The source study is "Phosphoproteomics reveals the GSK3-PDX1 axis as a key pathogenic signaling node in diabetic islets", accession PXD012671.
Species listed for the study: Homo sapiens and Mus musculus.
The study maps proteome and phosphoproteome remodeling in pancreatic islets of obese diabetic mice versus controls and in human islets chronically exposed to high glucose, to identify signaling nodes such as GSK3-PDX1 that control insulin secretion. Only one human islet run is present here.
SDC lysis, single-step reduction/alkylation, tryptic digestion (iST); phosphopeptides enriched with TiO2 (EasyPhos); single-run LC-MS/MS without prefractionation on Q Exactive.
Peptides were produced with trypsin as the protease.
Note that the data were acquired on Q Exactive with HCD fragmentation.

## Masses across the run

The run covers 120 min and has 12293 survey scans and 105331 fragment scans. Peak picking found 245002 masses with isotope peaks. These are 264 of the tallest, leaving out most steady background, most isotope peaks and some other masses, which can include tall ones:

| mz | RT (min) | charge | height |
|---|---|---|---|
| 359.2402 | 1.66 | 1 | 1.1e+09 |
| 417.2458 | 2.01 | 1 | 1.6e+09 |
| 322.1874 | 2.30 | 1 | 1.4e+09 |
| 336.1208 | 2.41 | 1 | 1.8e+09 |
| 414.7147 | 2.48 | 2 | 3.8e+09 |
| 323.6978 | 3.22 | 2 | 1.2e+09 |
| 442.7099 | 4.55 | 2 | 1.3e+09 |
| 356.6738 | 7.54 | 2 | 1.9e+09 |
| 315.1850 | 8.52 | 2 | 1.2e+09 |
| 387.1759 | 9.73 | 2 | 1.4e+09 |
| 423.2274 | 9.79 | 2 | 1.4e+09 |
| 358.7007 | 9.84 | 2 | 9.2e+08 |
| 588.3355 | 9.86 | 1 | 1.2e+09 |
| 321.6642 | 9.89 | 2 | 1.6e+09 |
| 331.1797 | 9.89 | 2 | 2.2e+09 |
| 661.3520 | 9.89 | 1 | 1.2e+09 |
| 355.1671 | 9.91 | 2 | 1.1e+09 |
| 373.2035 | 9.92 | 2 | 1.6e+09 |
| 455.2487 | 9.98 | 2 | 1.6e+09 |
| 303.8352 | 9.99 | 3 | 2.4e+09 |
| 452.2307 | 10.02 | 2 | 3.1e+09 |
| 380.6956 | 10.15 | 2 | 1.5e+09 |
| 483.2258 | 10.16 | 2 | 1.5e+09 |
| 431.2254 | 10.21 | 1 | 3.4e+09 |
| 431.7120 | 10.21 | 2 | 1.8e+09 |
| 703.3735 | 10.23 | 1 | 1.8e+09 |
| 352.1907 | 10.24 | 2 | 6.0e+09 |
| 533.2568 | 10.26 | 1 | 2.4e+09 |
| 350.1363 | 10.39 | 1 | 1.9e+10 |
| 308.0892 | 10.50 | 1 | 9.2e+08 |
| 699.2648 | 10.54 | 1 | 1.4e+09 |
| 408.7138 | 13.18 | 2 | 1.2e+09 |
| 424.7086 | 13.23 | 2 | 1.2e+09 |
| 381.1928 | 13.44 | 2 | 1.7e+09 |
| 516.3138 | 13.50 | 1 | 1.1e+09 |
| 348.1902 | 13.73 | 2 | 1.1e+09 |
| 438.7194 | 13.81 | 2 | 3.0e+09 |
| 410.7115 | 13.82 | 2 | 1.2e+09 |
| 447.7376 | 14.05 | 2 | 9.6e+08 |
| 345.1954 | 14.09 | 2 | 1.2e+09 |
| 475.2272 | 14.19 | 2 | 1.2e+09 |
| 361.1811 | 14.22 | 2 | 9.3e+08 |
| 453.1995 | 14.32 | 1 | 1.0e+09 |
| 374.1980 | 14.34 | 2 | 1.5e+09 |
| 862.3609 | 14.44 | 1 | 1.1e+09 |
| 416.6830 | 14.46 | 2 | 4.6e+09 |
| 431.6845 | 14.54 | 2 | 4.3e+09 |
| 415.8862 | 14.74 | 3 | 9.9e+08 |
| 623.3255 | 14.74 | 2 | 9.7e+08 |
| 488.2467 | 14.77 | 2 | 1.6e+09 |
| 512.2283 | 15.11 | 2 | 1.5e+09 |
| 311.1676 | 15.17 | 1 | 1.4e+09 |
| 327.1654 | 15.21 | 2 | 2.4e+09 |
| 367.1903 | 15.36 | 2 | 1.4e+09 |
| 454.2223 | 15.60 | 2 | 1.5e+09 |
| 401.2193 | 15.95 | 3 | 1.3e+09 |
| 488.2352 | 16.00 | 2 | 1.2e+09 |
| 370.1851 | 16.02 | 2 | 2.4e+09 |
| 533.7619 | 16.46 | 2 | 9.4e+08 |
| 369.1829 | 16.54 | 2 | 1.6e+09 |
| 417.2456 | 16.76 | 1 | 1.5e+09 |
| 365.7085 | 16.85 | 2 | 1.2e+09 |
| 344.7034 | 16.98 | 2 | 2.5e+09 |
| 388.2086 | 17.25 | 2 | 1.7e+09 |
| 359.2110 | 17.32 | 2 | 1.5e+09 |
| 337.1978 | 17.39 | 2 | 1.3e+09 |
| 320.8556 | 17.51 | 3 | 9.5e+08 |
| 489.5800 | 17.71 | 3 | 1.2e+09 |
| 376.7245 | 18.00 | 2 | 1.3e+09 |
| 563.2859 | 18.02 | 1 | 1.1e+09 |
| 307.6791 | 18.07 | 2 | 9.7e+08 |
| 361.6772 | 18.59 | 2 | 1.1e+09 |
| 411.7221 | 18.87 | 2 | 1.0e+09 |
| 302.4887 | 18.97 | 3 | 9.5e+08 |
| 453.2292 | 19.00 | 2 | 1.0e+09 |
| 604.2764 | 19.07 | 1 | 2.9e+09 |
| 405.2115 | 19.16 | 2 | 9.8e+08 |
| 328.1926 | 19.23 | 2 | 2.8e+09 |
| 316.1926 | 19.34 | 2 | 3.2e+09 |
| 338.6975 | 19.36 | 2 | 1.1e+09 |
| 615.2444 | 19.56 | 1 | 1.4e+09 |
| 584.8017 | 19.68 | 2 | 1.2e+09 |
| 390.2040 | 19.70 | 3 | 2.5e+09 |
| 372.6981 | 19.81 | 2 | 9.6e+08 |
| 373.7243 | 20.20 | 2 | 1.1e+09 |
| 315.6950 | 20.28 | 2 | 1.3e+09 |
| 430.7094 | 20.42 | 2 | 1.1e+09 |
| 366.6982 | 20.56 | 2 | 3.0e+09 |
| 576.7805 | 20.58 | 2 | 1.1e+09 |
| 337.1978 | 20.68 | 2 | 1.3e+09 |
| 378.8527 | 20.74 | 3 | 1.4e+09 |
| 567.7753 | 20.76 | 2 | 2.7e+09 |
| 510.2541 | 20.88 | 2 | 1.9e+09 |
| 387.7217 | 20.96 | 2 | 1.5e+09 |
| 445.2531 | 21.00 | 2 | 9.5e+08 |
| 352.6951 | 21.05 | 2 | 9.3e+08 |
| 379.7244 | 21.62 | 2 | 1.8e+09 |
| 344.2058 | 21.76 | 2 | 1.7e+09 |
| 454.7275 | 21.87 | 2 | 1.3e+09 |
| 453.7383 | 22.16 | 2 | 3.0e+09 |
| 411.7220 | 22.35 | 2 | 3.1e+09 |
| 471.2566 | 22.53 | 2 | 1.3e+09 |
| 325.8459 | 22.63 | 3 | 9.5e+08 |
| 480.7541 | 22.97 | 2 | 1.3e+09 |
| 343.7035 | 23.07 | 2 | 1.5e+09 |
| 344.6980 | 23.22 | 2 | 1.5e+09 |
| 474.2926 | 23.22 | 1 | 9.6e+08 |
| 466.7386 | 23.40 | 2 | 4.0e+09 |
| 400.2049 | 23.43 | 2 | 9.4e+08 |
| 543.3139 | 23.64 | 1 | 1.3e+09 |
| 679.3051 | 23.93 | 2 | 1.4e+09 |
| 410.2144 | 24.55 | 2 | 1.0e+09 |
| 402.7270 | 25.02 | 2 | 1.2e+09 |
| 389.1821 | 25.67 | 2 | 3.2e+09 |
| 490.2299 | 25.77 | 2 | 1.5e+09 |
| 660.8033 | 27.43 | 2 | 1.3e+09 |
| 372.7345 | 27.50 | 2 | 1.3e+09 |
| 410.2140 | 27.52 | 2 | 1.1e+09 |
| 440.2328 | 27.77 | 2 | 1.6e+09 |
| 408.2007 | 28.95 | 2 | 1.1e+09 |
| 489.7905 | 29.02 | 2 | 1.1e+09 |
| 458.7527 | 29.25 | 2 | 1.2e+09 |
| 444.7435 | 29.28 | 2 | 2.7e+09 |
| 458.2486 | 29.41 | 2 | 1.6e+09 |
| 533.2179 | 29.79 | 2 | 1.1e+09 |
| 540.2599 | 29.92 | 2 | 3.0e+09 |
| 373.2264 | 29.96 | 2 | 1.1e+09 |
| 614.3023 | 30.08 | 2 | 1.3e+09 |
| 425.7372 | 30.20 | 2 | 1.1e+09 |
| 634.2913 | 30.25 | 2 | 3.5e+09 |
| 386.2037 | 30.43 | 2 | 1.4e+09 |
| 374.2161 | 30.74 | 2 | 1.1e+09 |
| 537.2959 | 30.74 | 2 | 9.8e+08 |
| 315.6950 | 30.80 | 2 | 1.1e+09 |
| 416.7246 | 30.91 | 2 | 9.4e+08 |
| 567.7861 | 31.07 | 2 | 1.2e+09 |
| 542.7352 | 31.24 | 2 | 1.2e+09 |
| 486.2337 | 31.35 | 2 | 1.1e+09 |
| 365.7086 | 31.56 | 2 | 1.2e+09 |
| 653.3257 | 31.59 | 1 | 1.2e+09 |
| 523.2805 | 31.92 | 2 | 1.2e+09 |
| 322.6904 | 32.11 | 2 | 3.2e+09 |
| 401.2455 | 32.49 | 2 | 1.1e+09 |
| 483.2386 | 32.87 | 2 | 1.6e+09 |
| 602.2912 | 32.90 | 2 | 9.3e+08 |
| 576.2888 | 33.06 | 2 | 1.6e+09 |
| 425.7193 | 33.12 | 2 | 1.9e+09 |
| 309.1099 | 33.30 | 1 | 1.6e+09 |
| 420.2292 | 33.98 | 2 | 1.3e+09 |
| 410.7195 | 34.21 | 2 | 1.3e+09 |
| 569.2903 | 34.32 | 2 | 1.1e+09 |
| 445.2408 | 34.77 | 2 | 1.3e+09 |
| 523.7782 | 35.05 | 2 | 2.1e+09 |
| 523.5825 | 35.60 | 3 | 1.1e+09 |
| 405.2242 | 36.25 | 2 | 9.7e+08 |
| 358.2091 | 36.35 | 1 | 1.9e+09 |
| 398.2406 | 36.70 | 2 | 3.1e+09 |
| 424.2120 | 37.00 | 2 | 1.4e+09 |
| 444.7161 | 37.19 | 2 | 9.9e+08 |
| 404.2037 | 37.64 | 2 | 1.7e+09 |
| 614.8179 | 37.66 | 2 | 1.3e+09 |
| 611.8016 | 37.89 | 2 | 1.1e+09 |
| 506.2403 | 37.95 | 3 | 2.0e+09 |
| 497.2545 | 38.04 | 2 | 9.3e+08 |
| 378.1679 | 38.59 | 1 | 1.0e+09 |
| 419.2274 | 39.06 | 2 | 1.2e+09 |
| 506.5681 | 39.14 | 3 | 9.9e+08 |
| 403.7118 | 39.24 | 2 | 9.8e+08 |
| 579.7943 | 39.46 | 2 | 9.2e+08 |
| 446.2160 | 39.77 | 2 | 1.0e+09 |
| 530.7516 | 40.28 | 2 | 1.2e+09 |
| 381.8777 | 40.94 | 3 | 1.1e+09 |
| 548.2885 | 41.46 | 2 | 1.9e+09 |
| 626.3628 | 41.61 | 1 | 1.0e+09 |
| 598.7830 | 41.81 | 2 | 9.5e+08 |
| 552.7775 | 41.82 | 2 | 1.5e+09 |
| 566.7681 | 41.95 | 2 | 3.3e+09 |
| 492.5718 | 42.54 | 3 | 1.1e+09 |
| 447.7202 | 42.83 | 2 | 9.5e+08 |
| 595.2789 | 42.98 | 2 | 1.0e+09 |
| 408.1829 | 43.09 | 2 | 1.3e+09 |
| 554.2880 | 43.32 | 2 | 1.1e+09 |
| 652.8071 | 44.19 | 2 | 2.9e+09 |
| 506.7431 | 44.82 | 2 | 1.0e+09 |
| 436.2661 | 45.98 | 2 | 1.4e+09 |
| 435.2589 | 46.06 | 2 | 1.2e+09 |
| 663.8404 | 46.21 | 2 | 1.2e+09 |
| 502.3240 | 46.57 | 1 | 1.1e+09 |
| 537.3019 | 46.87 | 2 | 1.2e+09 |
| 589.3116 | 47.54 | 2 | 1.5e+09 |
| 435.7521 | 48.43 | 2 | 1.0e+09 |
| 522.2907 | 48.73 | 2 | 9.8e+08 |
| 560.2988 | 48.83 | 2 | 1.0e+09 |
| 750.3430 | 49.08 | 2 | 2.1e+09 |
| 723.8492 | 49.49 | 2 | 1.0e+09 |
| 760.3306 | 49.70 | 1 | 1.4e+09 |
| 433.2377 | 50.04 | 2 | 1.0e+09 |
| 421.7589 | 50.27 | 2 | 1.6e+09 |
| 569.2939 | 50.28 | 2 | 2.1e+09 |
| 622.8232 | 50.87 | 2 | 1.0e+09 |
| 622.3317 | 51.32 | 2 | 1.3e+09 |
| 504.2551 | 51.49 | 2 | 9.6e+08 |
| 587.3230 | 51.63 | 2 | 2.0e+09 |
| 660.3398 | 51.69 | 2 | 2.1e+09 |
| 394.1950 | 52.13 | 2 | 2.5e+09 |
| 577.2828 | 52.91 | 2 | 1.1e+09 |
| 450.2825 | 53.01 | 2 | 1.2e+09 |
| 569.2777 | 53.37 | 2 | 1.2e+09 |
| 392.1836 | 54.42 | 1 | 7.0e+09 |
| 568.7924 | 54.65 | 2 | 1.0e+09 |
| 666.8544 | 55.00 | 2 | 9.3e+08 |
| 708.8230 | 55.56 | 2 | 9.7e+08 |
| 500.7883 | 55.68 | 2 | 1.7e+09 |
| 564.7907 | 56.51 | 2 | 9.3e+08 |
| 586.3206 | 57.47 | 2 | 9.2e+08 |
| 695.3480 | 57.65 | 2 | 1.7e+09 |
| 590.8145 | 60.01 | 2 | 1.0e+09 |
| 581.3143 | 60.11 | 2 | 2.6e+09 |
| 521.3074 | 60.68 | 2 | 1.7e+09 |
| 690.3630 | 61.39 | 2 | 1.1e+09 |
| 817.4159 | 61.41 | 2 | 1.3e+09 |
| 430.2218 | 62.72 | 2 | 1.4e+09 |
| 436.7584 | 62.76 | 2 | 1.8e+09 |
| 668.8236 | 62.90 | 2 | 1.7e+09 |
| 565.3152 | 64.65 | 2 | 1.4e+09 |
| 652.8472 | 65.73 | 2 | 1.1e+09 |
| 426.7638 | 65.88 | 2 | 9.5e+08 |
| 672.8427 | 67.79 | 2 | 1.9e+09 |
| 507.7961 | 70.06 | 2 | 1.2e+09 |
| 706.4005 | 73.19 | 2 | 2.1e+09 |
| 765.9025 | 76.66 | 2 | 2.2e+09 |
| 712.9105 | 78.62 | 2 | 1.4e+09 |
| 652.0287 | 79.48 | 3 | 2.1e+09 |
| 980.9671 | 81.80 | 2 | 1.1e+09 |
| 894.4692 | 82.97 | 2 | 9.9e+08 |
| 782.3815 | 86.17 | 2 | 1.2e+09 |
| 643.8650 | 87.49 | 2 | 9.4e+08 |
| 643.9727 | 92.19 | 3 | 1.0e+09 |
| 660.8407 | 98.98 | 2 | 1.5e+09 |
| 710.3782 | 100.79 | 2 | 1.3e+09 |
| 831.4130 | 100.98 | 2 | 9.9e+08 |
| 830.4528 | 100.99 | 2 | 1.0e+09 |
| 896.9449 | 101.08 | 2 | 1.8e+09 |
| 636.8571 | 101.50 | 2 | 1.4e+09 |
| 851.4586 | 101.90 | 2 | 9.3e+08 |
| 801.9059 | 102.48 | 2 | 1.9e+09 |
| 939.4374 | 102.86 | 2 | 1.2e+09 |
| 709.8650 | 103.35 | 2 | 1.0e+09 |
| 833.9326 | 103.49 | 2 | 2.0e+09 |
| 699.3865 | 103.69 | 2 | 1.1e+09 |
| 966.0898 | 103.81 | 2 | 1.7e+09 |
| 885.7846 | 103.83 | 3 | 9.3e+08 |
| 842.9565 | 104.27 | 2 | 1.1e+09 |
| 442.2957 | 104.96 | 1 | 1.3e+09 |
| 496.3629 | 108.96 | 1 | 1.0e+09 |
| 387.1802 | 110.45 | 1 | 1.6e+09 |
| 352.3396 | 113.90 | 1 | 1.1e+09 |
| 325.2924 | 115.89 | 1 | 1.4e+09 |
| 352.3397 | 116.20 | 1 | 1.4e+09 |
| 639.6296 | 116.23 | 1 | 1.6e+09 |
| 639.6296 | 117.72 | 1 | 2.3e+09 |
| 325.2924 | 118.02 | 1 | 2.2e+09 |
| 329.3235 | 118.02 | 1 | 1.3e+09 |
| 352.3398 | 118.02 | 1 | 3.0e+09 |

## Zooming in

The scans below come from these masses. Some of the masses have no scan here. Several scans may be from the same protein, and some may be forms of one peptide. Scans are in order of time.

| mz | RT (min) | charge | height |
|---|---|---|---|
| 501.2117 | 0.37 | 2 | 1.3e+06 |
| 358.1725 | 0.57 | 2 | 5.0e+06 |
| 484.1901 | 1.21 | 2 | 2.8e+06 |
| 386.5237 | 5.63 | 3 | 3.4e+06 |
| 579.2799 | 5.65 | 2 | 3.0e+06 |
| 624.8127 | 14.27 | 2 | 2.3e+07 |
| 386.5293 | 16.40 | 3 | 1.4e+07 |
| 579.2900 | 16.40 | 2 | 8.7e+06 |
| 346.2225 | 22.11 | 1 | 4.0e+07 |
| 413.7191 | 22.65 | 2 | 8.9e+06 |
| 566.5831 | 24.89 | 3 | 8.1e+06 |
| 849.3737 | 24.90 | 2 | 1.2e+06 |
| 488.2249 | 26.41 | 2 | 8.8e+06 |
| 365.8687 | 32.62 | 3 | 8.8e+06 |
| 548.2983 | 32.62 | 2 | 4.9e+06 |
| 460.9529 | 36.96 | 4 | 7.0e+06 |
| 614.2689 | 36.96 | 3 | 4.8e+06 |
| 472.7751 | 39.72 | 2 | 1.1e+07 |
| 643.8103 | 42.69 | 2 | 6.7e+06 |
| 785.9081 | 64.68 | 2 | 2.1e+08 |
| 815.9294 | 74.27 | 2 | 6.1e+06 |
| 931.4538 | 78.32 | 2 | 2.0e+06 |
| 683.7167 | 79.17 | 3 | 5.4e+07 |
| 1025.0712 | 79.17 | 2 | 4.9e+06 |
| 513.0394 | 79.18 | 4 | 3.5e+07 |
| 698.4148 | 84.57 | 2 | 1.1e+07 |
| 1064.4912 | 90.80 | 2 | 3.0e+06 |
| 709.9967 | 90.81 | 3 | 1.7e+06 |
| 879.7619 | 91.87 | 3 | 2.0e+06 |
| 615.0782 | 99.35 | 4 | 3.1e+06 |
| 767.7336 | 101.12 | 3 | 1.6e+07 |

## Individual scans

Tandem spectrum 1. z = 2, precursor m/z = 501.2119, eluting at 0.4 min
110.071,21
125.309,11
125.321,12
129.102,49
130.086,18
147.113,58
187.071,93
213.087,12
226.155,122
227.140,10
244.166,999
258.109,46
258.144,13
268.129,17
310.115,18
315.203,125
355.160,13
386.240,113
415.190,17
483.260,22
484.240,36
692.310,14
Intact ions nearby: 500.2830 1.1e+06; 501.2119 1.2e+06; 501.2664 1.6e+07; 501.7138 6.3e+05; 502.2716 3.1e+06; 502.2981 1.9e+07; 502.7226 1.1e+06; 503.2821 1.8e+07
Assigned peaks:
- 147.11: y(1)
- 692.31: y(6)
- 415.19: y(7)^2
- 310.12: b(3)
- 129.10: y(1)-H2O
- 130.09: y(1)-NH3
- 258.14: y(2)-H2O
- 110.07: H immonium
Possible sequences:
  DGHATDEEK	0.90
Source protein: Transforming acidic coiled-coil-containing protein 1 (TACC1, O75410)

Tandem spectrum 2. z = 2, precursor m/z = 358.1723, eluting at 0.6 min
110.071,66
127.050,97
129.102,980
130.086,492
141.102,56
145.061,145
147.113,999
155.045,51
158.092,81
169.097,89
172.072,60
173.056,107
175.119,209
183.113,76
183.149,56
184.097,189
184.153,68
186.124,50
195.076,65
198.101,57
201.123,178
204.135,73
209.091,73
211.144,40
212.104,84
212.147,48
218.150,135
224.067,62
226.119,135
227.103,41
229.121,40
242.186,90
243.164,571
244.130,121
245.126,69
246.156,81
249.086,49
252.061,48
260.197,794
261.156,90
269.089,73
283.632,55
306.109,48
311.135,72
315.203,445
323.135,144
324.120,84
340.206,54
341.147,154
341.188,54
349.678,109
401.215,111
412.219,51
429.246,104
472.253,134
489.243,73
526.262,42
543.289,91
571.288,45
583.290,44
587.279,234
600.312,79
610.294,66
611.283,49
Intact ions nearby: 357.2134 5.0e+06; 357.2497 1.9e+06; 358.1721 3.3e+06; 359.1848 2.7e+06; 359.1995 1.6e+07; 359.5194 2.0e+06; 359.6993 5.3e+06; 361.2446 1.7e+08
Assigned peaks:
- 147.11: y(1)
- 218.15: y(2)
- 315.20: y(3)
- 429.25: y(4)
- 543.29: y(5)
- 600.31: y(6)
- 173.06: b(2)
- 129.10: y(1)-H2O
- 130.09: y(1)-NH3
- 201.12: y(2)-NH3
- 412.22: y(4)-NH3
- 526.26: y(5)-NH3
- 155.05: b(2)-H2O
- 269.09: b(3)-H2O
- 145.06: a(2)
Possible sequences:
  DGNNPAK	0.99
Source protein: High mobility group nucleosome-binding domain-containing protein 4 (HMGN4, O00479)

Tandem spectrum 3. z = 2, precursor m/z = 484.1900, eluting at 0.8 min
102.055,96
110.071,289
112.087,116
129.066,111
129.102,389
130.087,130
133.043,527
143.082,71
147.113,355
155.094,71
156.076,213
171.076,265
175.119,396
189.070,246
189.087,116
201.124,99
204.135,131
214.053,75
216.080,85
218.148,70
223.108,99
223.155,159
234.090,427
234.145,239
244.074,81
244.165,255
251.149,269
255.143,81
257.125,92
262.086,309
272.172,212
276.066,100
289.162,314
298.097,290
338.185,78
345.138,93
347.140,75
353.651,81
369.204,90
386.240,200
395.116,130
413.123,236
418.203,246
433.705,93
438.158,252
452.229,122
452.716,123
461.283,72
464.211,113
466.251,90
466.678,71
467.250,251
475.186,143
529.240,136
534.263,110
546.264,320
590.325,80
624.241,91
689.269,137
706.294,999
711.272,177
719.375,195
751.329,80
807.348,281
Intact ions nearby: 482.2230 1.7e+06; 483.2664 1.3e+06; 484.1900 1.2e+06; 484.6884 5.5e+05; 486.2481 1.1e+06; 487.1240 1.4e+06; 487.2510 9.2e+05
Assigned peaks:
- 175.12: y(1)
- 289.16: y(2)
- 418.20: y(3)
- 546.26: y(4)
- 706.29: y(5)
- 353.65: y(5)^2
- 807.35: y(6)
- 262.09: b(2)
- 529.24: y(4)-NH3
- 689.27: y(5)-NH3
- 345.14: y(5)-NH3^2
- 244.07: b(2)-H2O
- 133.04: a(1)
- 234.09: a(2)
- 475.19: precursor-H2O^2
- 102.06: E immonium
- 112.09: R-NH3 immonium
Possible sequences:
  C(+57.02)TC(+57.02)QENR	0.99
Source protein: Tubulointerstitial nephritis antigen-like (TINAGL1, Q9GZM7)

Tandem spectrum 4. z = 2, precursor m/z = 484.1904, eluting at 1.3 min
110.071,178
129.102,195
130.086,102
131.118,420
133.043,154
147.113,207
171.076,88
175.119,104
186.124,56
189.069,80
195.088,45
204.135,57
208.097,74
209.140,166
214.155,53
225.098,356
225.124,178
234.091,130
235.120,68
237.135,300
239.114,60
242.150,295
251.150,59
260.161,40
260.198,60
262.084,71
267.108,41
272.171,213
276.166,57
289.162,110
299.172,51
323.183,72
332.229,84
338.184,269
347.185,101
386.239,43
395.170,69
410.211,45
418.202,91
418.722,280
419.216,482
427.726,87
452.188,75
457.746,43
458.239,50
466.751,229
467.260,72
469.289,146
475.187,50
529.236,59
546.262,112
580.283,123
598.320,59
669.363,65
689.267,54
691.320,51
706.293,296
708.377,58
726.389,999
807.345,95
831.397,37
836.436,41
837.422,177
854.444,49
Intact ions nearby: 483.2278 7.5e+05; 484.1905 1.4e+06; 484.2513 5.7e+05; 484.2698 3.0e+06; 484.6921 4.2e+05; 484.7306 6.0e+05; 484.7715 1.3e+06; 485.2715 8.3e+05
The same precursor as scan 3. Recurring here: scan 3's b(2), y(1), y(2), y(3), y(4), y(5) and y(6).
Assigned peaks:
- 175.12: y(1)
- 289.16: y(2)
- 418.20: y(3)
- 546.26: y(4)
- 706.29: y(5)
- 807.35: y(6)
- 262.08: b(2)
- 529.24: y(4)-NH3
- 689.27: y(5)-NH3
- 395.17: y(6)-H2O^2
- 133.04: a(1)
- 234.09: a(2)
- 475.19: precursor-H2O^2
Possible sequences:
  C(+57.02)TC(+57.02)QENR	0.99
Source protein: Tubulointerstitial nephritis antigen-like (TINAGL1, Q9GZM7)
Another precursor seems to contribute: LQGAEHGKK (2+), giving y(1) 147.11, b(2) 242.15, b(3) 299.17, y(3) 332.23, y(4) 469.29, y(6) 669.36, y(7) 726.39, y(8) 854.44

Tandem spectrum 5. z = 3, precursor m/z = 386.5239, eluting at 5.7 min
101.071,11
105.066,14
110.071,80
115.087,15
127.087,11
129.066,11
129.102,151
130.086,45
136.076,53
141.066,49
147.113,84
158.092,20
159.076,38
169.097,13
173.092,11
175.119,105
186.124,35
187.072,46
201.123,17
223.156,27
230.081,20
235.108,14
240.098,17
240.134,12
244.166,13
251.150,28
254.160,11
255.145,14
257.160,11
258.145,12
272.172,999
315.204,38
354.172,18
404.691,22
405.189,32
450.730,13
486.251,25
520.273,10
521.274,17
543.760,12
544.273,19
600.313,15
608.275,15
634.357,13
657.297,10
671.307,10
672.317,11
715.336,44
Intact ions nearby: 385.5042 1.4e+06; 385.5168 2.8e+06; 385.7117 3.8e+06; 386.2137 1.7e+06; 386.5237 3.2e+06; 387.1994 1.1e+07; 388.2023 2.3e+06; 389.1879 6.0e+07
Relative to scan 2, the neutral mass is about 442.22 Da heavier. The peaks in common include scan 2's y(1), y(3) and y(6).
Assigned peaks:
- 147.11: y(1)
- 315.20: y(3)
- 600.31: y(6)
- 715.34: y(7)
- 450.73: y(9)^2
- 486.25: y(10)^2
- 543.76: y(11)^2
- 187.07: b(2)
- 129.10: y(1)-H2O
- 130.09: y(1)-NH3
- 201.12: y(2)-NH3
- 240.10: b(3)-H2O
- 159.08: a(2)
Possible sequences:
  ADAGKDGNNPAK	0.99
Source protein: High mobility group nucleosome-binding domain-containing protein 4 (HMGN4, O00479)

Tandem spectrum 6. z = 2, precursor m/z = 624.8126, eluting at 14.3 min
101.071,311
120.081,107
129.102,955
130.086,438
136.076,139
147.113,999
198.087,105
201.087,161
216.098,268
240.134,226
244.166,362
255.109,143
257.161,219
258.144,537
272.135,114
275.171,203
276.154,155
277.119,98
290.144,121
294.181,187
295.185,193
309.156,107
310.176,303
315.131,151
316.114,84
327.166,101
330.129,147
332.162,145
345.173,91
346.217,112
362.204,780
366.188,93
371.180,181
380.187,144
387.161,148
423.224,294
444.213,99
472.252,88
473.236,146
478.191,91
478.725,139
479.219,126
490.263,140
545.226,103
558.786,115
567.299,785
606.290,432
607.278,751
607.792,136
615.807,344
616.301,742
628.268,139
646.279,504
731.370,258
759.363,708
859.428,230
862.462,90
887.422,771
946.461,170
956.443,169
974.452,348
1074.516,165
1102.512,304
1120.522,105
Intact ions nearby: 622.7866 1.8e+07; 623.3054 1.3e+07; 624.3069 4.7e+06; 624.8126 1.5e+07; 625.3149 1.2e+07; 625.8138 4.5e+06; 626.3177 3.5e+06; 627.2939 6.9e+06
Assigned peaks:
- 147.11: y(1)
- 275.17: y(2)
- 362.20: y(3)
- 490.26: y(4)
- 862.46: y(8)
- 567.30: y(10)^2
- 272.14: b(2)
- 387.16: b(3)
- 545.23: b(5)
- 646.28: b(6)
- 759.36: b(7)
- 380.19: b(7)^2
- 887.42: b(8)
- 444.21: b(8)^2
- 974.45: b(9)
- 1102.51: b(10)
- 129.10: y(1)-H2O
- 130.09: y(1)-NH3
- 257.16: y(2)-H2O
- 258.14: y(2)-NH3
- 345.17: y(3)-NH3
- 472.25: y(4)-H2O
- 473.24: y(4)-NH3
- 423.22: y(8)-NH3^2
- 558.79: y(10)-NH3^2
- 255.11: b(2)-NH3
- 628.27: b(6)-H2O
- 315.13: b(6)-NH3^2
- 371.18: b(7)-H2O^2
- 956.44: b(9)-H2O
- 478.73: b(9)-H2O^2
- 479.22: b(9)-NH3^2
- 731.37: a(7)
- 859.43: a(8)
- 946.46: a(9)
- 1074.52: a(10)
- 615.81: precursor-H2O^2
- 616.30: precursor-NH3^2
- 198.09: QS-H2O internal
- 216.10: QS internal
- 101.07: Q immonium
Possible sequences:
  N(+0.98)RDASTLQSQK	0.99
Source protein: High mobility group nucleosome-binding domain-containing protein 4 (HMGN4, O00479)

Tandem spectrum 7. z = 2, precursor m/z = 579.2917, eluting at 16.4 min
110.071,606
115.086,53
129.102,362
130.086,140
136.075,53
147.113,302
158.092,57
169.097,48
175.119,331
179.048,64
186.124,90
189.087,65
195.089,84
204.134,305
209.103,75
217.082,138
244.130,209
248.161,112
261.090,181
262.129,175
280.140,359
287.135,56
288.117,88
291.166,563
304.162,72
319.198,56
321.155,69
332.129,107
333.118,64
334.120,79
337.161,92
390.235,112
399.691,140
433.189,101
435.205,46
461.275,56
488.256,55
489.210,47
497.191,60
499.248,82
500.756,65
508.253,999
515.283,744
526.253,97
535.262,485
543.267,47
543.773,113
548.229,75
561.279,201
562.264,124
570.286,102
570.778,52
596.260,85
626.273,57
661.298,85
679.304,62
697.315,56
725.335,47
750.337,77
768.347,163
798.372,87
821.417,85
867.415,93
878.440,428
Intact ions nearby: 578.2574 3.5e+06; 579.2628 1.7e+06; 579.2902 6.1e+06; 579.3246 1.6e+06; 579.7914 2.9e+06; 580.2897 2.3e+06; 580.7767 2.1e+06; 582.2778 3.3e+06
Assigned peaks:
- 147.11: y(1)
- 204.13: y(2)
- 291.17: y(3)
- 390.24: y(4)
- 461.28: y(5)
- 821.42: y(8)
- 878.44: y(9)
- 508.25: y(10)^2
- 543.77: y(11)^2
- 280.14: b(3)
- 337.16: b(4)
- 497.19: b(5)
- 596.26: b(6)
- 697.32: b(7)
- 768.35: b(8)
- 867.42: b(9)
- 129.10: y(1)-H2O
- 130.09: y(1)-NH3
- 186.12: y(2)-H2O
- 499.25: y(10)-H2O^2
- 535.26: y(11)-NH3^2
- 262.13: b(3)-H2O
- 679.30: b(7)-H2O
- 750.34: b(8)-H2O
- 115.09: a(2)
- 570.29: precursor-H2O^2
- 570.78: precursor-NH3^2
- 195.09: HG internal
- 209.10: AH internal
- 244.13: VSG internal
- 110.07: H immonium
Possible sequences:
  AAHGC(+57.02)VTAVSGK	0.99
Source protein: Transforming acidic coiled-coil-containing protein 1 (TACC1, O75410)

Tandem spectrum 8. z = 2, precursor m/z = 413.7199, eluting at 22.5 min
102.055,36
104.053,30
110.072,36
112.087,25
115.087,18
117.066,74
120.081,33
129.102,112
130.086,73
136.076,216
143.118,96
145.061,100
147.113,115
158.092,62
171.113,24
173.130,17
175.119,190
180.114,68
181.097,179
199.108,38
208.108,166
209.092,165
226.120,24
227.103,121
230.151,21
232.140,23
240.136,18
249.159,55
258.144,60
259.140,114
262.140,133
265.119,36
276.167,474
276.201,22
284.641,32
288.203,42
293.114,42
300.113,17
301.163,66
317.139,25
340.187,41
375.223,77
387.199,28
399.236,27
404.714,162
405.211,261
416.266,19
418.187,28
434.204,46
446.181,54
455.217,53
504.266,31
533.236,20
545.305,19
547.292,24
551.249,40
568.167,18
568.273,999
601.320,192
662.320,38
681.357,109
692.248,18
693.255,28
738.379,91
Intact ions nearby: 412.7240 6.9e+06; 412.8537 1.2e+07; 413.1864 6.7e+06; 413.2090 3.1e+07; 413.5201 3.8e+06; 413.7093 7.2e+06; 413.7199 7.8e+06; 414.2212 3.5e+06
Assigned peaks:
- 147.11: y(1)
- 262.14: y(2)
- 375.22: y(3)
- 504.27: y(4)
- 601.32: y(5)
- 301.16: y(5)^2
- 226.12: b(2)
- 129.10: y(1)-H2O
- 130.09: y(1)-NH3
- 208.11: b(2)-H2O
- 209.09: b(2)-NH3
- 434.20: b(4)-H2O
- 547.29: b(5)-H2O
- 662.32: b(6)-H2O
- 404.71: precursor-H2O^2
- 340.19: PEI internal
- 102.06: E immonium
Possible sequences:
  QPPEIDK	0.99
Source protein: Protein LYRIC (MTDH, Q86UE4)

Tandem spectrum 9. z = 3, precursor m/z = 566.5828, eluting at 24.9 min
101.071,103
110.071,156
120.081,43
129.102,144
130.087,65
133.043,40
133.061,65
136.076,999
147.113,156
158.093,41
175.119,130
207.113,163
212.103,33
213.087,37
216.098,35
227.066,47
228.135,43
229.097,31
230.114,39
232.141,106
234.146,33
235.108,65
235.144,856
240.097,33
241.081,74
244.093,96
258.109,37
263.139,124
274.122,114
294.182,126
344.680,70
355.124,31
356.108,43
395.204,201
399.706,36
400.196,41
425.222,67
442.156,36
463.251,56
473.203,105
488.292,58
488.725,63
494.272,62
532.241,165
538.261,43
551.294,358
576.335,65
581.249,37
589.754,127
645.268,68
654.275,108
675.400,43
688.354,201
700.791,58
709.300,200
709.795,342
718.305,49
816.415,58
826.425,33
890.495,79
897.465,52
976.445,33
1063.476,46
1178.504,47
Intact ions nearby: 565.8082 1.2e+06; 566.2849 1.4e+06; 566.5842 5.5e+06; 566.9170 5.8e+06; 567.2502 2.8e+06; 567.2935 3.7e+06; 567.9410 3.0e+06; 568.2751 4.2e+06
Assigned peaks:
- 175.12: y(1)
- 232.14: y(2)
- 395.20: y(3)
- 494.27: y(4)
- 551.29: y(5)
- 688.35: y(6)
- 344.68: y(6)^2
- 816.42: y(7)
- 976.45: y(8)
- 488.73: y(8)^2
- 1063.48: y(9)
- 532.24: y(9)^2
- 1178.50: y(10)
- 589.75: y(10)^2
- 654.28: y(11)^2
- 718.31: y(12)^2
- 263.14: b(2)
- 158.09: y(1)-NH3
- 400.20: y(7)-NH3^2
- 645.27: y(11)-H2O^2
- 709.30: y(12)-H2O^2
- 709.80: y(12)-NH3^2
- 235.14: a(2)
- 228.14: VQ internal
- 230.11: QE-CO internal
- 240.10: QE-H2O internal
- 258.11: QE internal
- 101.07: Q immonium
- 110.07: H immonium
- 133.04: C(cam) immonium
- 136.08: Y immonium
Possible sequences:
  YVQEDSC(+57.02)QHGVYGR	0.99
Source protein: Myotubularin-related protein 12 (MTMR12, Q9C0I1)

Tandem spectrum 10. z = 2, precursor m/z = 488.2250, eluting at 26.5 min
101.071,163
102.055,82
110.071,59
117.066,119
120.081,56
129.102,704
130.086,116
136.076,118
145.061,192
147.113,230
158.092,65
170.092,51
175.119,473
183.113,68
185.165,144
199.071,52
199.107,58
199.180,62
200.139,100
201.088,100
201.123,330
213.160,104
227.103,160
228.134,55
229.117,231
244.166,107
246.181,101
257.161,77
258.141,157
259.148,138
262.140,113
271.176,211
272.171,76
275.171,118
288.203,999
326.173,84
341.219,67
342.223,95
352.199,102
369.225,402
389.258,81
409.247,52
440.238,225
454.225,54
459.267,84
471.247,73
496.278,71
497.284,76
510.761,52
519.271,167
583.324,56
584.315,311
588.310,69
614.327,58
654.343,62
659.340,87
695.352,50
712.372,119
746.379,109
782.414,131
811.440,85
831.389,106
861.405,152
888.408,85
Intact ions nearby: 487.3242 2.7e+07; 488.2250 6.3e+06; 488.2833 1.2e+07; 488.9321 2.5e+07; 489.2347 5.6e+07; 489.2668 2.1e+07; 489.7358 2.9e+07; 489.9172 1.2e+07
Assigned peaks:
- 147.11: y(1)
- 246.18: y(2)
- 409.25: y(3)
- 496.28: y(4)
- 659.34: y(5)
- 831.39: y(7)
- 888.41: y(8)
- 145.06: b(2)
- 129.10: y(1)-H2O
- 130.09: y(1)-NH3
- 117.07: a(2)
- 136.08: Y immonium
Possible sequences:
  SGGDYSYVK	0.90
Source protein: Large neutral amino acids transporter small subunit 2 (SLC7A8, Q9UHI5)
Another precursor seems to contribute: VEAKPEVQSQPPR (3+), giving y(1) 175.12, b(2) 229.12, y(2) 272.17, y(3) 369.23, y(4) 497.28, y(5) 584.32, b(6) 654.34, y(6) 712.37, y(7) 811.44

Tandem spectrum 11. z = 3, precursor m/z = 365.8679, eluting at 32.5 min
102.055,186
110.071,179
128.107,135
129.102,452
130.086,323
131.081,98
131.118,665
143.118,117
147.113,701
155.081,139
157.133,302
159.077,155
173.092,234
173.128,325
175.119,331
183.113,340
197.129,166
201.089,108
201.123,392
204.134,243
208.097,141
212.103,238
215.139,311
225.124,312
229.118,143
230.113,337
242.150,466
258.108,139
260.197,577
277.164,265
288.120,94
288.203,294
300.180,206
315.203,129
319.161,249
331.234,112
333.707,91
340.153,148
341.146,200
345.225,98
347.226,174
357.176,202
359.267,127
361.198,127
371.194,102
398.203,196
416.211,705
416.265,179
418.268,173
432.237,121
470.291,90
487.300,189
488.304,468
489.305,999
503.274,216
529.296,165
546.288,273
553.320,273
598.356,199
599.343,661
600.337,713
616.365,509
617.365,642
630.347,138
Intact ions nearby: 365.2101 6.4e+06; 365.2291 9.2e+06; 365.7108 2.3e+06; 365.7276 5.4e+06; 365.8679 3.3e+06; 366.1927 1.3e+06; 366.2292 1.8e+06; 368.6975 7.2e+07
Assigned peaks:
- 175.12: y(1)
- 288.20: y(2)
- 345.23: y(3)
- 416.27: y(4)
- 553.32: y(5)
- 277.16: y(5)^2
- 333.71: y(6)^2
- 201.09: b(2)
- 288.12: b(3)
- 341.15: b(4)-H2O
- 173.09: a(2)
- 102.06: E immonium
- 110.07: H immonium
Possible sequences:
  AESAALHAGLR	0.90
Source protein: Transforming acidic coiled-coil-containing protein 1 (TACC1, O75410)

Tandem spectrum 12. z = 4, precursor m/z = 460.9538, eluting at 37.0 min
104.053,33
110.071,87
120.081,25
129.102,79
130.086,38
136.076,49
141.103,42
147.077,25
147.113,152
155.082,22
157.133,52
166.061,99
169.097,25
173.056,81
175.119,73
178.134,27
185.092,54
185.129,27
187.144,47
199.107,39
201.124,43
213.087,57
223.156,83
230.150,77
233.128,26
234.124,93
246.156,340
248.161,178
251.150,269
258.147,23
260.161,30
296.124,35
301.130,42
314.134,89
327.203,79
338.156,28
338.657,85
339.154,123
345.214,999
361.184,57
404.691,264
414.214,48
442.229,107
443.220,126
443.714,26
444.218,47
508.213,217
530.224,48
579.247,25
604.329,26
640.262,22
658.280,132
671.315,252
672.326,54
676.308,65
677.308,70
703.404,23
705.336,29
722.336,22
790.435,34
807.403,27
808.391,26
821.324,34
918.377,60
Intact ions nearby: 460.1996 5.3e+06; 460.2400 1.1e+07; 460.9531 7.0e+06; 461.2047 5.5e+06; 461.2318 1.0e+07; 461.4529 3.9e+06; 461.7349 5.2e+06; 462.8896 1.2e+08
Assigned peaks:
- 175.12: y(1)
- 821.32: y(6)
- 918.38: y(7)
- 508.21: y(8)^2
- 339.15: y(8)^3
- 530.22: b(4)
- 301.13: b(5)^2
- 658.28: b(6)
- 640.26: b(6)-H2O
- 104.05: M immonium
- 110.07: H immonium
Possible sequences:
  ERDEAGPAPPC(+57.02)MMHSR	0.90
Source protein: Tubulointerstitial nephritis antigen-like (TINAGL1, Q9GZM7)

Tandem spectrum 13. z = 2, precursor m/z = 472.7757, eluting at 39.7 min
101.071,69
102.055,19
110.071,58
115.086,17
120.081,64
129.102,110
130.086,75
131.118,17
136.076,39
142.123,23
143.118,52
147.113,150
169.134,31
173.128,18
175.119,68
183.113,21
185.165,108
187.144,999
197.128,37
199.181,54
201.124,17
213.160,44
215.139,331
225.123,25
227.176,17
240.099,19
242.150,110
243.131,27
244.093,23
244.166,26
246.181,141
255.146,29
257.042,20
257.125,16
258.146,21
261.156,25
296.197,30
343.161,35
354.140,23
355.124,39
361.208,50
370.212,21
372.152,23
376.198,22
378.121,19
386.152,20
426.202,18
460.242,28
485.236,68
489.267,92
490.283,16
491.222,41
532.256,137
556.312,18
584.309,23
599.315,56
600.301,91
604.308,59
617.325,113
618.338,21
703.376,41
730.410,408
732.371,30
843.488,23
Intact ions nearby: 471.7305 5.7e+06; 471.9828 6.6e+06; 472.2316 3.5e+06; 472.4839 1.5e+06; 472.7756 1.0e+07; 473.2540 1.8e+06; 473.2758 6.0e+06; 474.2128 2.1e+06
Assigned peaks:
- 147.11: y(1)
- 246.18: y(2)
- 361.21: y(3)
- 489.27: y(4)
- 617.33: y(5)
- 730.41: y(6)
- 843.49: y(7)
- 215.14: b(2)
- 129.10: y(1)-H2O
- 130.09: y(1)-NH3
- 599.32: y(5)-H2O
- 600.30: y(5)-NH3
- 197.13: b(2)-H2O
- 187.14: a(2)
- 199.18: LL-CO internal
- 227.18: LL internal
- 242.15: LQ internal
- 244.09: QD internal
- 257.13: QQ internal
- 343.16: QDV internal
- 370.21: LQQ internal
- 372.15: QQD internal
- 485.24: LQQD internal
- 101.07: Q immonium
Possible sequences:
  TLLQQDVK	0.99
Source protein: Selenoprotein K (SELENOK, Q9Y6D0)

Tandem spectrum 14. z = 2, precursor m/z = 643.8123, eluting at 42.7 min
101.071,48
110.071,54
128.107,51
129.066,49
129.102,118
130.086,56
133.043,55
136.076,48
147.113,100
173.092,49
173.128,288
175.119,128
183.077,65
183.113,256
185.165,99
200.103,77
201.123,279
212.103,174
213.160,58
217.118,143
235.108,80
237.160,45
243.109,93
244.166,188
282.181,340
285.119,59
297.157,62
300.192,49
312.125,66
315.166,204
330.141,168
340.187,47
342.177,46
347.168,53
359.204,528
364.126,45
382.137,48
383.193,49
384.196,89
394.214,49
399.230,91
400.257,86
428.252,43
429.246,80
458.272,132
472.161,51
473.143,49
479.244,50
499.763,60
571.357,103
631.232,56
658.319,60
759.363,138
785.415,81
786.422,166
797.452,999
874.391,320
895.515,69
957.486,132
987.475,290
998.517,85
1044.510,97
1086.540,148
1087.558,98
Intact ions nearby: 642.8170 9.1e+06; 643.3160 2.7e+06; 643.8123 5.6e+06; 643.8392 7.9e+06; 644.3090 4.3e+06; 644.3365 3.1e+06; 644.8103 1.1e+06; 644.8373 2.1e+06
Assigned peaks:
- 175.12: y(1)
- 359.20: y(3)
- 458.27: y(4)
- 571.36: y(5)
- 797.45: y(7)
- 399.23: y(7)^2
- 957.49: y(8)
- 479.24: y(8)^2
- 1044.51: y(9)
- 129.07: b(2)
- 243.11: b(3)
- 330.14: b(4)
- 342.18: y(3)-NH3
- 472.16: b(5)-H2O
- 473.14: b(5)-NH3
- 101.07: a(2)
- 340.19: PEL internal
- 133.04: C(cam) immonium
Possible sequences:
  AGNSC(+57.02)PELVPSR	0.99
Source protein: Transforming acidic coiled-coil-containing protein 1 (TACC1, O75410)

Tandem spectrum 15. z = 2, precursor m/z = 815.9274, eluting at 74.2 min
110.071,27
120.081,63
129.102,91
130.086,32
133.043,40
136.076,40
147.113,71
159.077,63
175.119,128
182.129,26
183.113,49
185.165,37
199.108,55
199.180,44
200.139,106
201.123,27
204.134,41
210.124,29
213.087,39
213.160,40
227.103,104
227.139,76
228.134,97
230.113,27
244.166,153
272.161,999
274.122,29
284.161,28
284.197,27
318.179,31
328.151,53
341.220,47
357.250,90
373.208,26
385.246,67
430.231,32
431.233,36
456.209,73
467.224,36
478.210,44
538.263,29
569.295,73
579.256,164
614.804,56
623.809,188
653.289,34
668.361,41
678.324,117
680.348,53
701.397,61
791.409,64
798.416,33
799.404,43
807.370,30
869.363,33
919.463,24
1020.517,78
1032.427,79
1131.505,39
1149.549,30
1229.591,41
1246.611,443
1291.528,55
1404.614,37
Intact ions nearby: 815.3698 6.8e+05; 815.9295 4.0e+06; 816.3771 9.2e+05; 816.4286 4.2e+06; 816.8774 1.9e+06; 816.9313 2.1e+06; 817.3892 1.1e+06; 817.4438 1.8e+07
Assigned peaks:
- 147.11: y(1)
- 204.13: y(2)
- 318.18: y(3)
- 478.21: y(4)
- 579.26: y(5)
- 678.32: y(6)
- 791.41: y(7)
- 919.46: y(8)
- 1020.52: y(9)
- 1149.55: y(10)
- 1246.61: y(11)
- 623.81: y(11)^2
- 680.35: y(12)^2
- 159.08: b(2)
- 272.16: b(3)
- 385.25: b(4)
- 129.10: y(1)-H2O
- 130.09: y(1)-NH3
- 1229.59: y(11)-NH3
- 614.80: y(11)-H2O^2
- 244.17: a(3)
- 357.25: a(4)
- 183.11: VT-H2O internal
- 185.17: IV-CO internal
- 199.11: PE-CO internal
- 201.12: VT internal
- 213.16: IV internal
- 227.10: PE internal
- 230.11: TQ internal
- 284.20: GII internal
- 328.15: PET internal
- 341.22: QIV internal
- 456.21: PETQ internal
- 569.30: PETQI internal
- 668.36: PETQIV internal
- 133.04: C(cam) immonium
Possible sequences:
  TGIIPETQIVTC(+57.02)NGK	0.99
Source protein: Ubiquitin D (UBD, O15205)

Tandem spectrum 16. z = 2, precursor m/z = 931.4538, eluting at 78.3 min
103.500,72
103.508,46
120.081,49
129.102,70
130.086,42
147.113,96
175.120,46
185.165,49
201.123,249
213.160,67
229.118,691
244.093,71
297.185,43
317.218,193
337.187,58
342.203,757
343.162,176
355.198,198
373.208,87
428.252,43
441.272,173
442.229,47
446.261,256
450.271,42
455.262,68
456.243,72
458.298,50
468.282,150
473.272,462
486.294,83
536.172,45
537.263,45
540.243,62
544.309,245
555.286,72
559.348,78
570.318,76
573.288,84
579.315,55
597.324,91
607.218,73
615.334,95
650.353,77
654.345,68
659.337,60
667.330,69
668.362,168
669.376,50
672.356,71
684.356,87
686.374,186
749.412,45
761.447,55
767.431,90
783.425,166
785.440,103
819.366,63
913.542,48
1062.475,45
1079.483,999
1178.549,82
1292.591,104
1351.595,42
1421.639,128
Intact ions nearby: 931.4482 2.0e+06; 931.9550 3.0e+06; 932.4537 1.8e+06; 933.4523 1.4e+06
Assigned peaks:
- 147.11: y(1)
- 473.27: y(4)
- 544.31: y(5)
- 659.34: y(6)
- 819.37: y(7)
- 1079.48: y(9)
- 540.24: y(9)^2
- 1178.55: y(10)
- 1292.59: y(11)
- 1421.64: y(12)
- 229.12: b(2)
- 342.20: b(3)
- 441.27: b(4)
- 570.32: b(5)
- 684.36: b(6)
- 783.43: b(7)
- 129.10: y(1)-H2O
- 130.09: y(1)-NH3
- 455.26: y(4)-H2O
- 456.24: y(4)-NH3
- 667.33: b(6)-NH3
- 201.12: a(2)
- 185.17: LV-CO internal
- 213.16: LV internal
- 244.09: EN internal
- 343.16: VEN internal
- 442.23: VENV internal
- 607.22: PYC(+57.02)DA internal
Possible sequences:
  DLLVENVPYC(+57.02)DAPTQK	0.99
Source protein: Complex III assembly factor LYRM7 (LYRM7, Q5U5X0)

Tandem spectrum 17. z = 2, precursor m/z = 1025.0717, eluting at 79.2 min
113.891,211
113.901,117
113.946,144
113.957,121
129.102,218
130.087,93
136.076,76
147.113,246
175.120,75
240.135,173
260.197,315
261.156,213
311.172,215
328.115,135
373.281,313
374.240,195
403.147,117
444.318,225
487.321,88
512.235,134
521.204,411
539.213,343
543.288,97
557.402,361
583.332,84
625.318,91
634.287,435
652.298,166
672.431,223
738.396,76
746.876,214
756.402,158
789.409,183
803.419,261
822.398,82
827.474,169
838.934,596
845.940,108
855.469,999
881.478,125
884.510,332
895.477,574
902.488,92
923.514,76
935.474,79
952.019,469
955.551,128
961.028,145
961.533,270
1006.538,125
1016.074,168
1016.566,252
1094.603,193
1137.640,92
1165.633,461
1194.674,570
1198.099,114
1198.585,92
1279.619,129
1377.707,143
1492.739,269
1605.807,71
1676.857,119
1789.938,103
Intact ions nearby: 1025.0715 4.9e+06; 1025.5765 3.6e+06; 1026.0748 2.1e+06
Assigned peaks:
- 147.11: y(1)
- 260.20: y(2)
- 373.28: y(3)
- 444.32: y(4)
- 557.40: y(5)
- 672.43: y(6)
- 884.51: y(8)
- 955.55: y(9)
- 1194.67: y(12)
- 961.03: y(19)^2
- 543.29: b(4)
- 756.40: b(7)
- 855.47: b(8)
- 1094.60: b(11)
- 1165.63: b(12)
- 1377.71: b(14)
- 1492.74: b(15)
- 746.88: b(15)^2
- 803.42: b(16)^2
- 1676.86: b(17)
- 838.93: b(17)^2
- 1789.94: b(18)
- 895.48: b(18)^2
- 952.02: b(19)^2
- 129.10: y(1)-H2O
- 130.09: y(1)-NH3
- 738.40: b(7)-H2O
- 1006.54: b(10)-NH3
- 827.47: a(8)
- 1137.64: a(12)
- 1016.07: precursor-H2O^2
- 1016.57: precursor-NH3^2
- 240.14: PAA internal
- 311.17: PAAA internal
- 328.12: PDD internal
- 512.24: PDDLA internal
- 625.32: PDDLAL internal
- 961.53: y(19)^2 isotope
Possible sequences:
  KREEAAAVPAAAPDDLALLK	0.99
Source protein: Protein LYRIC (MTDH, Q86UE4)

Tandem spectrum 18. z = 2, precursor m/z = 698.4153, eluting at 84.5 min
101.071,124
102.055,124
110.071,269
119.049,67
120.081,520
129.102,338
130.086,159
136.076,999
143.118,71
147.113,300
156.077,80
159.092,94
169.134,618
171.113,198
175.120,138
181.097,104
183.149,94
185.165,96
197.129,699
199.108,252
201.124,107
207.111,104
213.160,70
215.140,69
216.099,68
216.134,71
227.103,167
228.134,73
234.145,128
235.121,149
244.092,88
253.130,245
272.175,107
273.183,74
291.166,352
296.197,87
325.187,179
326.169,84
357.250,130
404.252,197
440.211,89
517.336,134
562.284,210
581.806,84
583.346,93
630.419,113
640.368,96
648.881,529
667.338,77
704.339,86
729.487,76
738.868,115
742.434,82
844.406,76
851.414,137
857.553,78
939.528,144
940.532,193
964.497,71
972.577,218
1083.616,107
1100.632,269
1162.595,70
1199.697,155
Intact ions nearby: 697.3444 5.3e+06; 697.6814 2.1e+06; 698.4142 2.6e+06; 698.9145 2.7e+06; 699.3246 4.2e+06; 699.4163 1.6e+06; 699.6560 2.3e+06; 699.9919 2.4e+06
Assigned peaks:
- 147.11: y(1)
- 234.15: y(2)
- 291.17: y(3)
- 404.25: y(4)
- 517.34: y(5)
- 630.42: y(6)
- 729.49: y(7)
- 857.55: y(8)
- 972.58: y(9)
- 1100.63: y(10)
- 1199.70: y(11)
- 648.88: y(12)^2
- 197.13: b(2)
- 296.20: b(3)
- 667.34: b(6)
- 129.10: y(1)-H2O
- 130.09: y(1)-NH3
- 216.13: y(2)-H2O
- 640.37: y(12)-NH3^2
- 169.13: a(2)
- 325.19: PVQ internal
- 440.21: PVQD internal
- 101.07: Q immonium
Possible sequences:
  VPVQDQVLLLGSK	0.99
Source protein: Ubiquitin D (UBD, O15205)

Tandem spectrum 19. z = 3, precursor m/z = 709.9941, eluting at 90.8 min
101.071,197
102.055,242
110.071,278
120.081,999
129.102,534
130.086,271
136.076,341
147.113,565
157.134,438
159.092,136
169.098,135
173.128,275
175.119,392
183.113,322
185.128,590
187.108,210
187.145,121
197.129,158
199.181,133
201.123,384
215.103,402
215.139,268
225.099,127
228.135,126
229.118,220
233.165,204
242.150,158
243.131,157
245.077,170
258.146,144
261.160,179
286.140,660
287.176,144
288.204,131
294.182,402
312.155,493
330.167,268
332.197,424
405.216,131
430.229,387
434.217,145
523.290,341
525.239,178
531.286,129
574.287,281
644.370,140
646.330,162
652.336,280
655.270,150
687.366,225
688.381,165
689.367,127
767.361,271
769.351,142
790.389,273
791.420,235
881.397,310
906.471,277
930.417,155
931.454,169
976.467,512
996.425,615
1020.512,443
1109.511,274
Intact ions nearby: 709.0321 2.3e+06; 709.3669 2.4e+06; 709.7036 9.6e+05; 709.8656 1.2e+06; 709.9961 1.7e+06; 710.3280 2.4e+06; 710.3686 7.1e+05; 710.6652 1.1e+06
Assigned peaks:
- 147.11: y(1)
- 294.18: y(2)
- 523.29: y(4)
- 652.34: y(5)
- 767.36: y(6)
- 881.40: y(7)
- 996.43: y(8)
- 1109.51: y(9)
- 185.13: b(2)
- 332.20: b(3)
- 129.10: y(1)-H2O
- 130.09: y(1)-NH3
- 405.22: y(3)-NH3
- 930.42: b(9)-H2O
- 157.13: a(2)
- 286.14: LGD internal
- 101.07: Q immonium
- 102.06: E immonium
- 120.08: F immonium
Possible sequences:
  IAFLGDDESALDNDETQFK	0.99
Source protein: Myotubularin-related protein 12 (MTMR12, Q9C0I1)

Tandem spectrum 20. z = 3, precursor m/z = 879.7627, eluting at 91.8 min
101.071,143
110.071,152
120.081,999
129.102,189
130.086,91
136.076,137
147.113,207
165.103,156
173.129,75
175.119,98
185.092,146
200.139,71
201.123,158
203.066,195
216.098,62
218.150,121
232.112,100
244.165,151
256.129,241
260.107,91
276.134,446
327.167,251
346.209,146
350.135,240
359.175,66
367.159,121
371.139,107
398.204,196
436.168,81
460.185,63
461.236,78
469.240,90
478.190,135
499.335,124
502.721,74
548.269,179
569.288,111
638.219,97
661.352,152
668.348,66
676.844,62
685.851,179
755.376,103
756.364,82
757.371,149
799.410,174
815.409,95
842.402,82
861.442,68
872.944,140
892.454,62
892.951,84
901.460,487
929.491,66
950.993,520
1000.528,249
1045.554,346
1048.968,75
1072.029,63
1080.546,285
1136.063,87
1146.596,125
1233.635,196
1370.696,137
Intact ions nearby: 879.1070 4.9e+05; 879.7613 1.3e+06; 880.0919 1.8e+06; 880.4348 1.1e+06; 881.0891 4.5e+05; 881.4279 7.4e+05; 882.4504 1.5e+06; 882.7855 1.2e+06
Assigned peaks:
- 147.11: y(1)
- 218.15: y(2)
- 346.21: y(3)
- 461.24: y(4)
- 548.27: y(5)
- 661.35: y(6)
- 1045.55: y(10)
- 1146.60: y(11)
- 1233.64: y(12)
- 1370.70: y(13)
- 685.85: y(13)^2
- 799.41: y(16)^2
- 872.94: y(17)^2
- 901.46: y(18)^2
- 950.99: y(19)^2
- 1000.53: y(20)^2
- 1080.55: y(21)^2
- 203.07: b(2)
- 350.14: b(3)
- 478.19: b(4)
- 638.22: b(5)
- 129.10: y(1)-H2O
- 130.09: y(1)-NH3
- 200.14: y(2)-H2O
- 201.12: y(2)-NH3
- 676.84: y(13)-H2O^2
- 892.45: y(18)-H2O^2
- 892.95: y(18)-NH3^2
- 1072.03: y(21)-NH3^2
- 1136.06: y(22)-NH3^2
- 460.19: b(4)-H2O
- 185.09: PS internal
- 232.11: C(+57.02)V-CO internal
- 260.11: C(+57.02)V internal
- 276.13: FQ internal
- 359.18: C(+57.02)VV internal
- 436.17: FQC(+57.02) internal
- 101.07: Q immonium
- 110.07: H immonium
- 120.08: F immonium
Possible sequences:
  SDFQC(+57.02)VVGFGGIHSTPSTVLSDQAK	0.99
Source protein: Kelch-like protein 22 (KLHL22, Q53GT1)

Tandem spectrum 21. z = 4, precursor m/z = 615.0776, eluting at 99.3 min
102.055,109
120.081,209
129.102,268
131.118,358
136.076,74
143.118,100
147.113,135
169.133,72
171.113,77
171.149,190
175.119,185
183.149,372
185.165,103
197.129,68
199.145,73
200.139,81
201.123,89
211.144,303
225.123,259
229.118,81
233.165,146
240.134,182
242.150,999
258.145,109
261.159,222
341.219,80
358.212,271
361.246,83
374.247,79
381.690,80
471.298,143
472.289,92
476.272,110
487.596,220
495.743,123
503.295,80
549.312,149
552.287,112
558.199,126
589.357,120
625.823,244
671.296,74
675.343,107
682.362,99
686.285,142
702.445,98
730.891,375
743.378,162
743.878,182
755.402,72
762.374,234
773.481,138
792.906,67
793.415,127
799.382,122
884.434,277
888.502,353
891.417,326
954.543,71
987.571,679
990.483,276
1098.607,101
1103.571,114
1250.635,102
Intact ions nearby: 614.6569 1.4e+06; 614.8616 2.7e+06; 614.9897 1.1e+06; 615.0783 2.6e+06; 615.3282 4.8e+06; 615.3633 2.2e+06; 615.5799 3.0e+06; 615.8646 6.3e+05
Assigned peaks:
- 175.12: y(1)
- 374.25: y(3)
- 503.30: y(4)
- 675.34: y(6)
- 762.37: y(7)
- 381.69: y(7)^2
- 891.42: y(8)
- 990.48: y(9)
- 495.74: y(9)^2
- 1103.57: y(10)
- 552.29: y(10)^2
- 1250.64: y(11)
- 625.82: y(11)^2
- 682.36: y(12)^2
- 730.89: y(13)^2
- 487.60: y(13)^3
- 199.15: b(2)
- 755.40: b(7)
- 884.43: b(8)
- 171.15: a(2)
- 358.21: PLF internal
- 471.30: LPLF internal
- 102.06: E immonium
- 120.08: F immonium
Possible sequences:
  VVKPSDEELPLFLVESGDEAKR	0.99
Source protein: Ubiquitin D (UBD, O15205)
Another precursor seems to contribute: LQVDALIDTIK (2+), giving y(1) 147.11, b(2) 242.15, b(3) 341.22, y(3) 361.25, y(4) 476.27, y(5) 589.36, y(7) 773.48, y(8) 888.50, y(9) 987.57

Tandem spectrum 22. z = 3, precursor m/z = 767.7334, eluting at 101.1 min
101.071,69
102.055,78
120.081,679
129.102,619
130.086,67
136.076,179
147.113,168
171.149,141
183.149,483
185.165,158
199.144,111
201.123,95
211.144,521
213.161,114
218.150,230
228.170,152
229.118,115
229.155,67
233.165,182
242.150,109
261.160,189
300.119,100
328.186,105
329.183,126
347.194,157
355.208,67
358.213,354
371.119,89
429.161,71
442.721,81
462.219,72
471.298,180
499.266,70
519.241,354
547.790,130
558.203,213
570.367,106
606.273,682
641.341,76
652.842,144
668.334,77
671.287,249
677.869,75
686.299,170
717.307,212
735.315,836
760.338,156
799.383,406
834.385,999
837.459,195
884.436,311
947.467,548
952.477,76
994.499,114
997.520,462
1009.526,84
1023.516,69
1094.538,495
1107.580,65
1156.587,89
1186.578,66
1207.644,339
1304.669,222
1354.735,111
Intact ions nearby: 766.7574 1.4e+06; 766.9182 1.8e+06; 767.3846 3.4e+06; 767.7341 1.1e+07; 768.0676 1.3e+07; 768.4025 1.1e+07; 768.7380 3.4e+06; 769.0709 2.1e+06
Compared with scan 21, the neutral mass is about 156.10 Da lighter. Recurring here: scan 21's b(2) and b(8). Moved by the same mass: that scan's y(3) to 218.15 (y(2) here), y(4) to 347.19 (y(3) here), y(6) to 519.24 (y(5) here), y(7) to 606.27 (y(6) here), y(8) to 735.32 (y(7) here).
Assigned peaks:
- 147.11: y(1)
- 218.15: y(2)
- 347.19: y(3)
- 462.22: y(4)
- 519.24: y(5)
- 606.27: y(6)
- 735.32: y(7)
- 834.39: y(8)
- 947.47: y(9)
- 1094.54: y(10)
- 1304.67: y(12)
- 652.84: y(12)^2
- 199.14: b(2)
- 884.44: b(8)
- 442.72: b(8)^2
- 997.52: b(9)
- 499.27: b(9)^2
- 547.79: b(10)^2
- 1354.74: b(12)
- 677.87: b(12)^2
- 129.10: y(1)-H2O
- 130.09: y(1)-NH3
- 201.12: y(2)-NH3
- 329.18: y(3)-H2O
- 717.31: y(7)-H2O
- 171.15: a(2)
- 183.15: LP-CO internal
- 185.17: LV-CO internal
- 211.14: LP internal
- 213.16: LV internal
- 228.17: VK internal
- 229.12: VE internal
- 233.17: LF-CO internal
- 261.16: LF internal
- 300.12: PSD internal
- 358.21: PLF internal
- 429.16: PSDE internal
- 471.30: LPLF internal
- 558.20: PSDEE internal
- 570.37: PLFLV internal
- 671.29: PSDEEL internal
- 102.06: E immonium
- 120.08: F immonium
Possible sequences:
  VVKPSDEELPLFLVESGDEAK	0.99
Source protein: Ubiquitin D (UBD, O15205)

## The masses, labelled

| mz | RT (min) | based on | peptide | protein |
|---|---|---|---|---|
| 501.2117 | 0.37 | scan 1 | DGHATDEEK | TACC1 |
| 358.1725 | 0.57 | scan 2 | DGNNPAK | HMGN4 |
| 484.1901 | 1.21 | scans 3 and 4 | C(+57.02)TC(+57.02)QENR | TINAGL1 |
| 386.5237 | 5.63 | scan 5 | ADAGKDGNNPAK | HMGN4 |
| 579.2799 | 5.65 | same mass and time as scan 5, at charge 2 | ADAGKDGNNPAK | HMGN4 |
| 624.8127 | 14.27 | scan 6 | N(+0.98)RDASTLQSQK | HMGN4 |
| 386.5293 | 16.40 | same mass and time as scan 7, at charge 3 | AAHGC(+57.02)VTAVSGK | TACC1 |
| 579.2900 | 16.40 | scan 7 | AAHGC(+57.02)VTAVSGK | TACC1 |
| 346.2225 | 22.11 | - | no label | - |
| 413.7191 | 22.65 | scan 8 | QPPEIDK | MTDH |
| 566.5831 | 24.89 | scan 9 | YVQEDSC(+57.02)QHGVYGR | MTMR12 |
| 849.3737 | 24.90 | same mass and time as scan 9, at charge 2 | YVQEDSC(+57.02)QHGVYGR | MTMR12 |
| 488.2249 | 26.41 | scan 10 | SGGDYSYVK | SLC7A8 |
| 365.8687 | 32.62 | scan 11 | AESAALHAGLR | TACC1 |
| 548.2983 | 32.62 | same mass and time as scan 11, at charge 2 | AESAALHAGLR | TACC1 |
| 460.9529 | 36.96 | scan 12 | ERDEAGPAPPC(+57.02)MMHSR | TINAGL1 |
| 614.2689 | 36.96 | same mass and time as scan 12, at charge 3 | ERDEAGPAPPC(+57.02)MMHSR | TINAGL1 |
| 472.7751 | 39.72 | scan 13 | TLLQQDVK | SELENOK |
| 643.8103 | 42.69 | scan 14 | AGNSC(+57.02)PELVPSR | TACC1 |
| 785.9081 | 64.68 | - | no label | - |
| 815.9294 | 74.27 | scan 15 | TGIIPETQIVTC(+57.02)NGK | UBD |
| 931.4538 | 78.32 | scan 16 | DLLVENVPYC(+57.02)DAPTQK | LYRM7 |
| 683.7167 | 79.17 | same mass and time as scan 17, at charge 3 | KREEAAAVPAAAPDDLALLK | MTDH |
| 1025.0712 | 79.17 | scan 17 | KREEAAAVPAAAPDDLALLK | MTDH |
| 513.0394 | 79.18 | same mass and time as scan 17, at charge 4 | KREEAAAVPAAAPDDLALLK | MTDH |
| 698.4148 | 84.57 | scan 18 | VPVQDQVLLLGSK | UBD |
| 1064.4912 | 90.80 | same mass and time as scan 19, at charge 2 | IAFLGDDESALDNDETQFK | MTMR12 |
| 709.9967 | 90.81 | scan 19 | IAFLGDDESALDNDETQFK | MTMR12 |
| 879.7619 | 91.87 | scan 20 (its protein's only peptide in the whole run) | SDFQC(+57.02)VVGFGGIHSTPSTVLSDQAK | KLHL22 (rests on one peptide) |
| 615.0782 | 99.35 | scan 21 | VVKPSDEELPLFLVESGDEAKR | UBD |
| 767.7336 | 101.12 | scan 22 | VVKPSDEELPLFLVESGDEAK | UBD |

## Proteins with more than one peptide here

- Scans 1, 7, 11 and 14: 4 peptides of Transforming acidic coiled-coil-containing protein 1 (TACC1, O75410). These scans cover residues 170-181, 215-226, 500-508 and 757-767 of its 805 residues.
- Scans 2, 5 and 6: 3 peptides of High mobility group nucleosome-binding domain-containing protein 4 (HMGN4, O00479). These scans cover residues 60-82 of its 90 residues.
- Scans 3, 4 and 12: 2 peptides of Tubulointerstitial nephritis antigen-like (TINAGL1, Q9GZM7). These scans cover residues 125-131 and 299-314 of its 467 residues.
- Scans 8 and 17: 2 peptides of Protein LYRIC (MTDH, Q86UE4). These scans cover residues 88-107 and 151-157 of its 582 residues.
- Scans 9 and 19: 2 peptides of Myotubularin-related protein 12 (MTMR12, Q9C0I1). These scans cover residues 61-74 and 82-100 of its 747 residues.
- Scans 15, 18, 21 and 22: 4 peptides of Ubiquitin D (UBD, O15205). These scans cover residues 43-55, 80-101 and 123-137 of its 165 residues.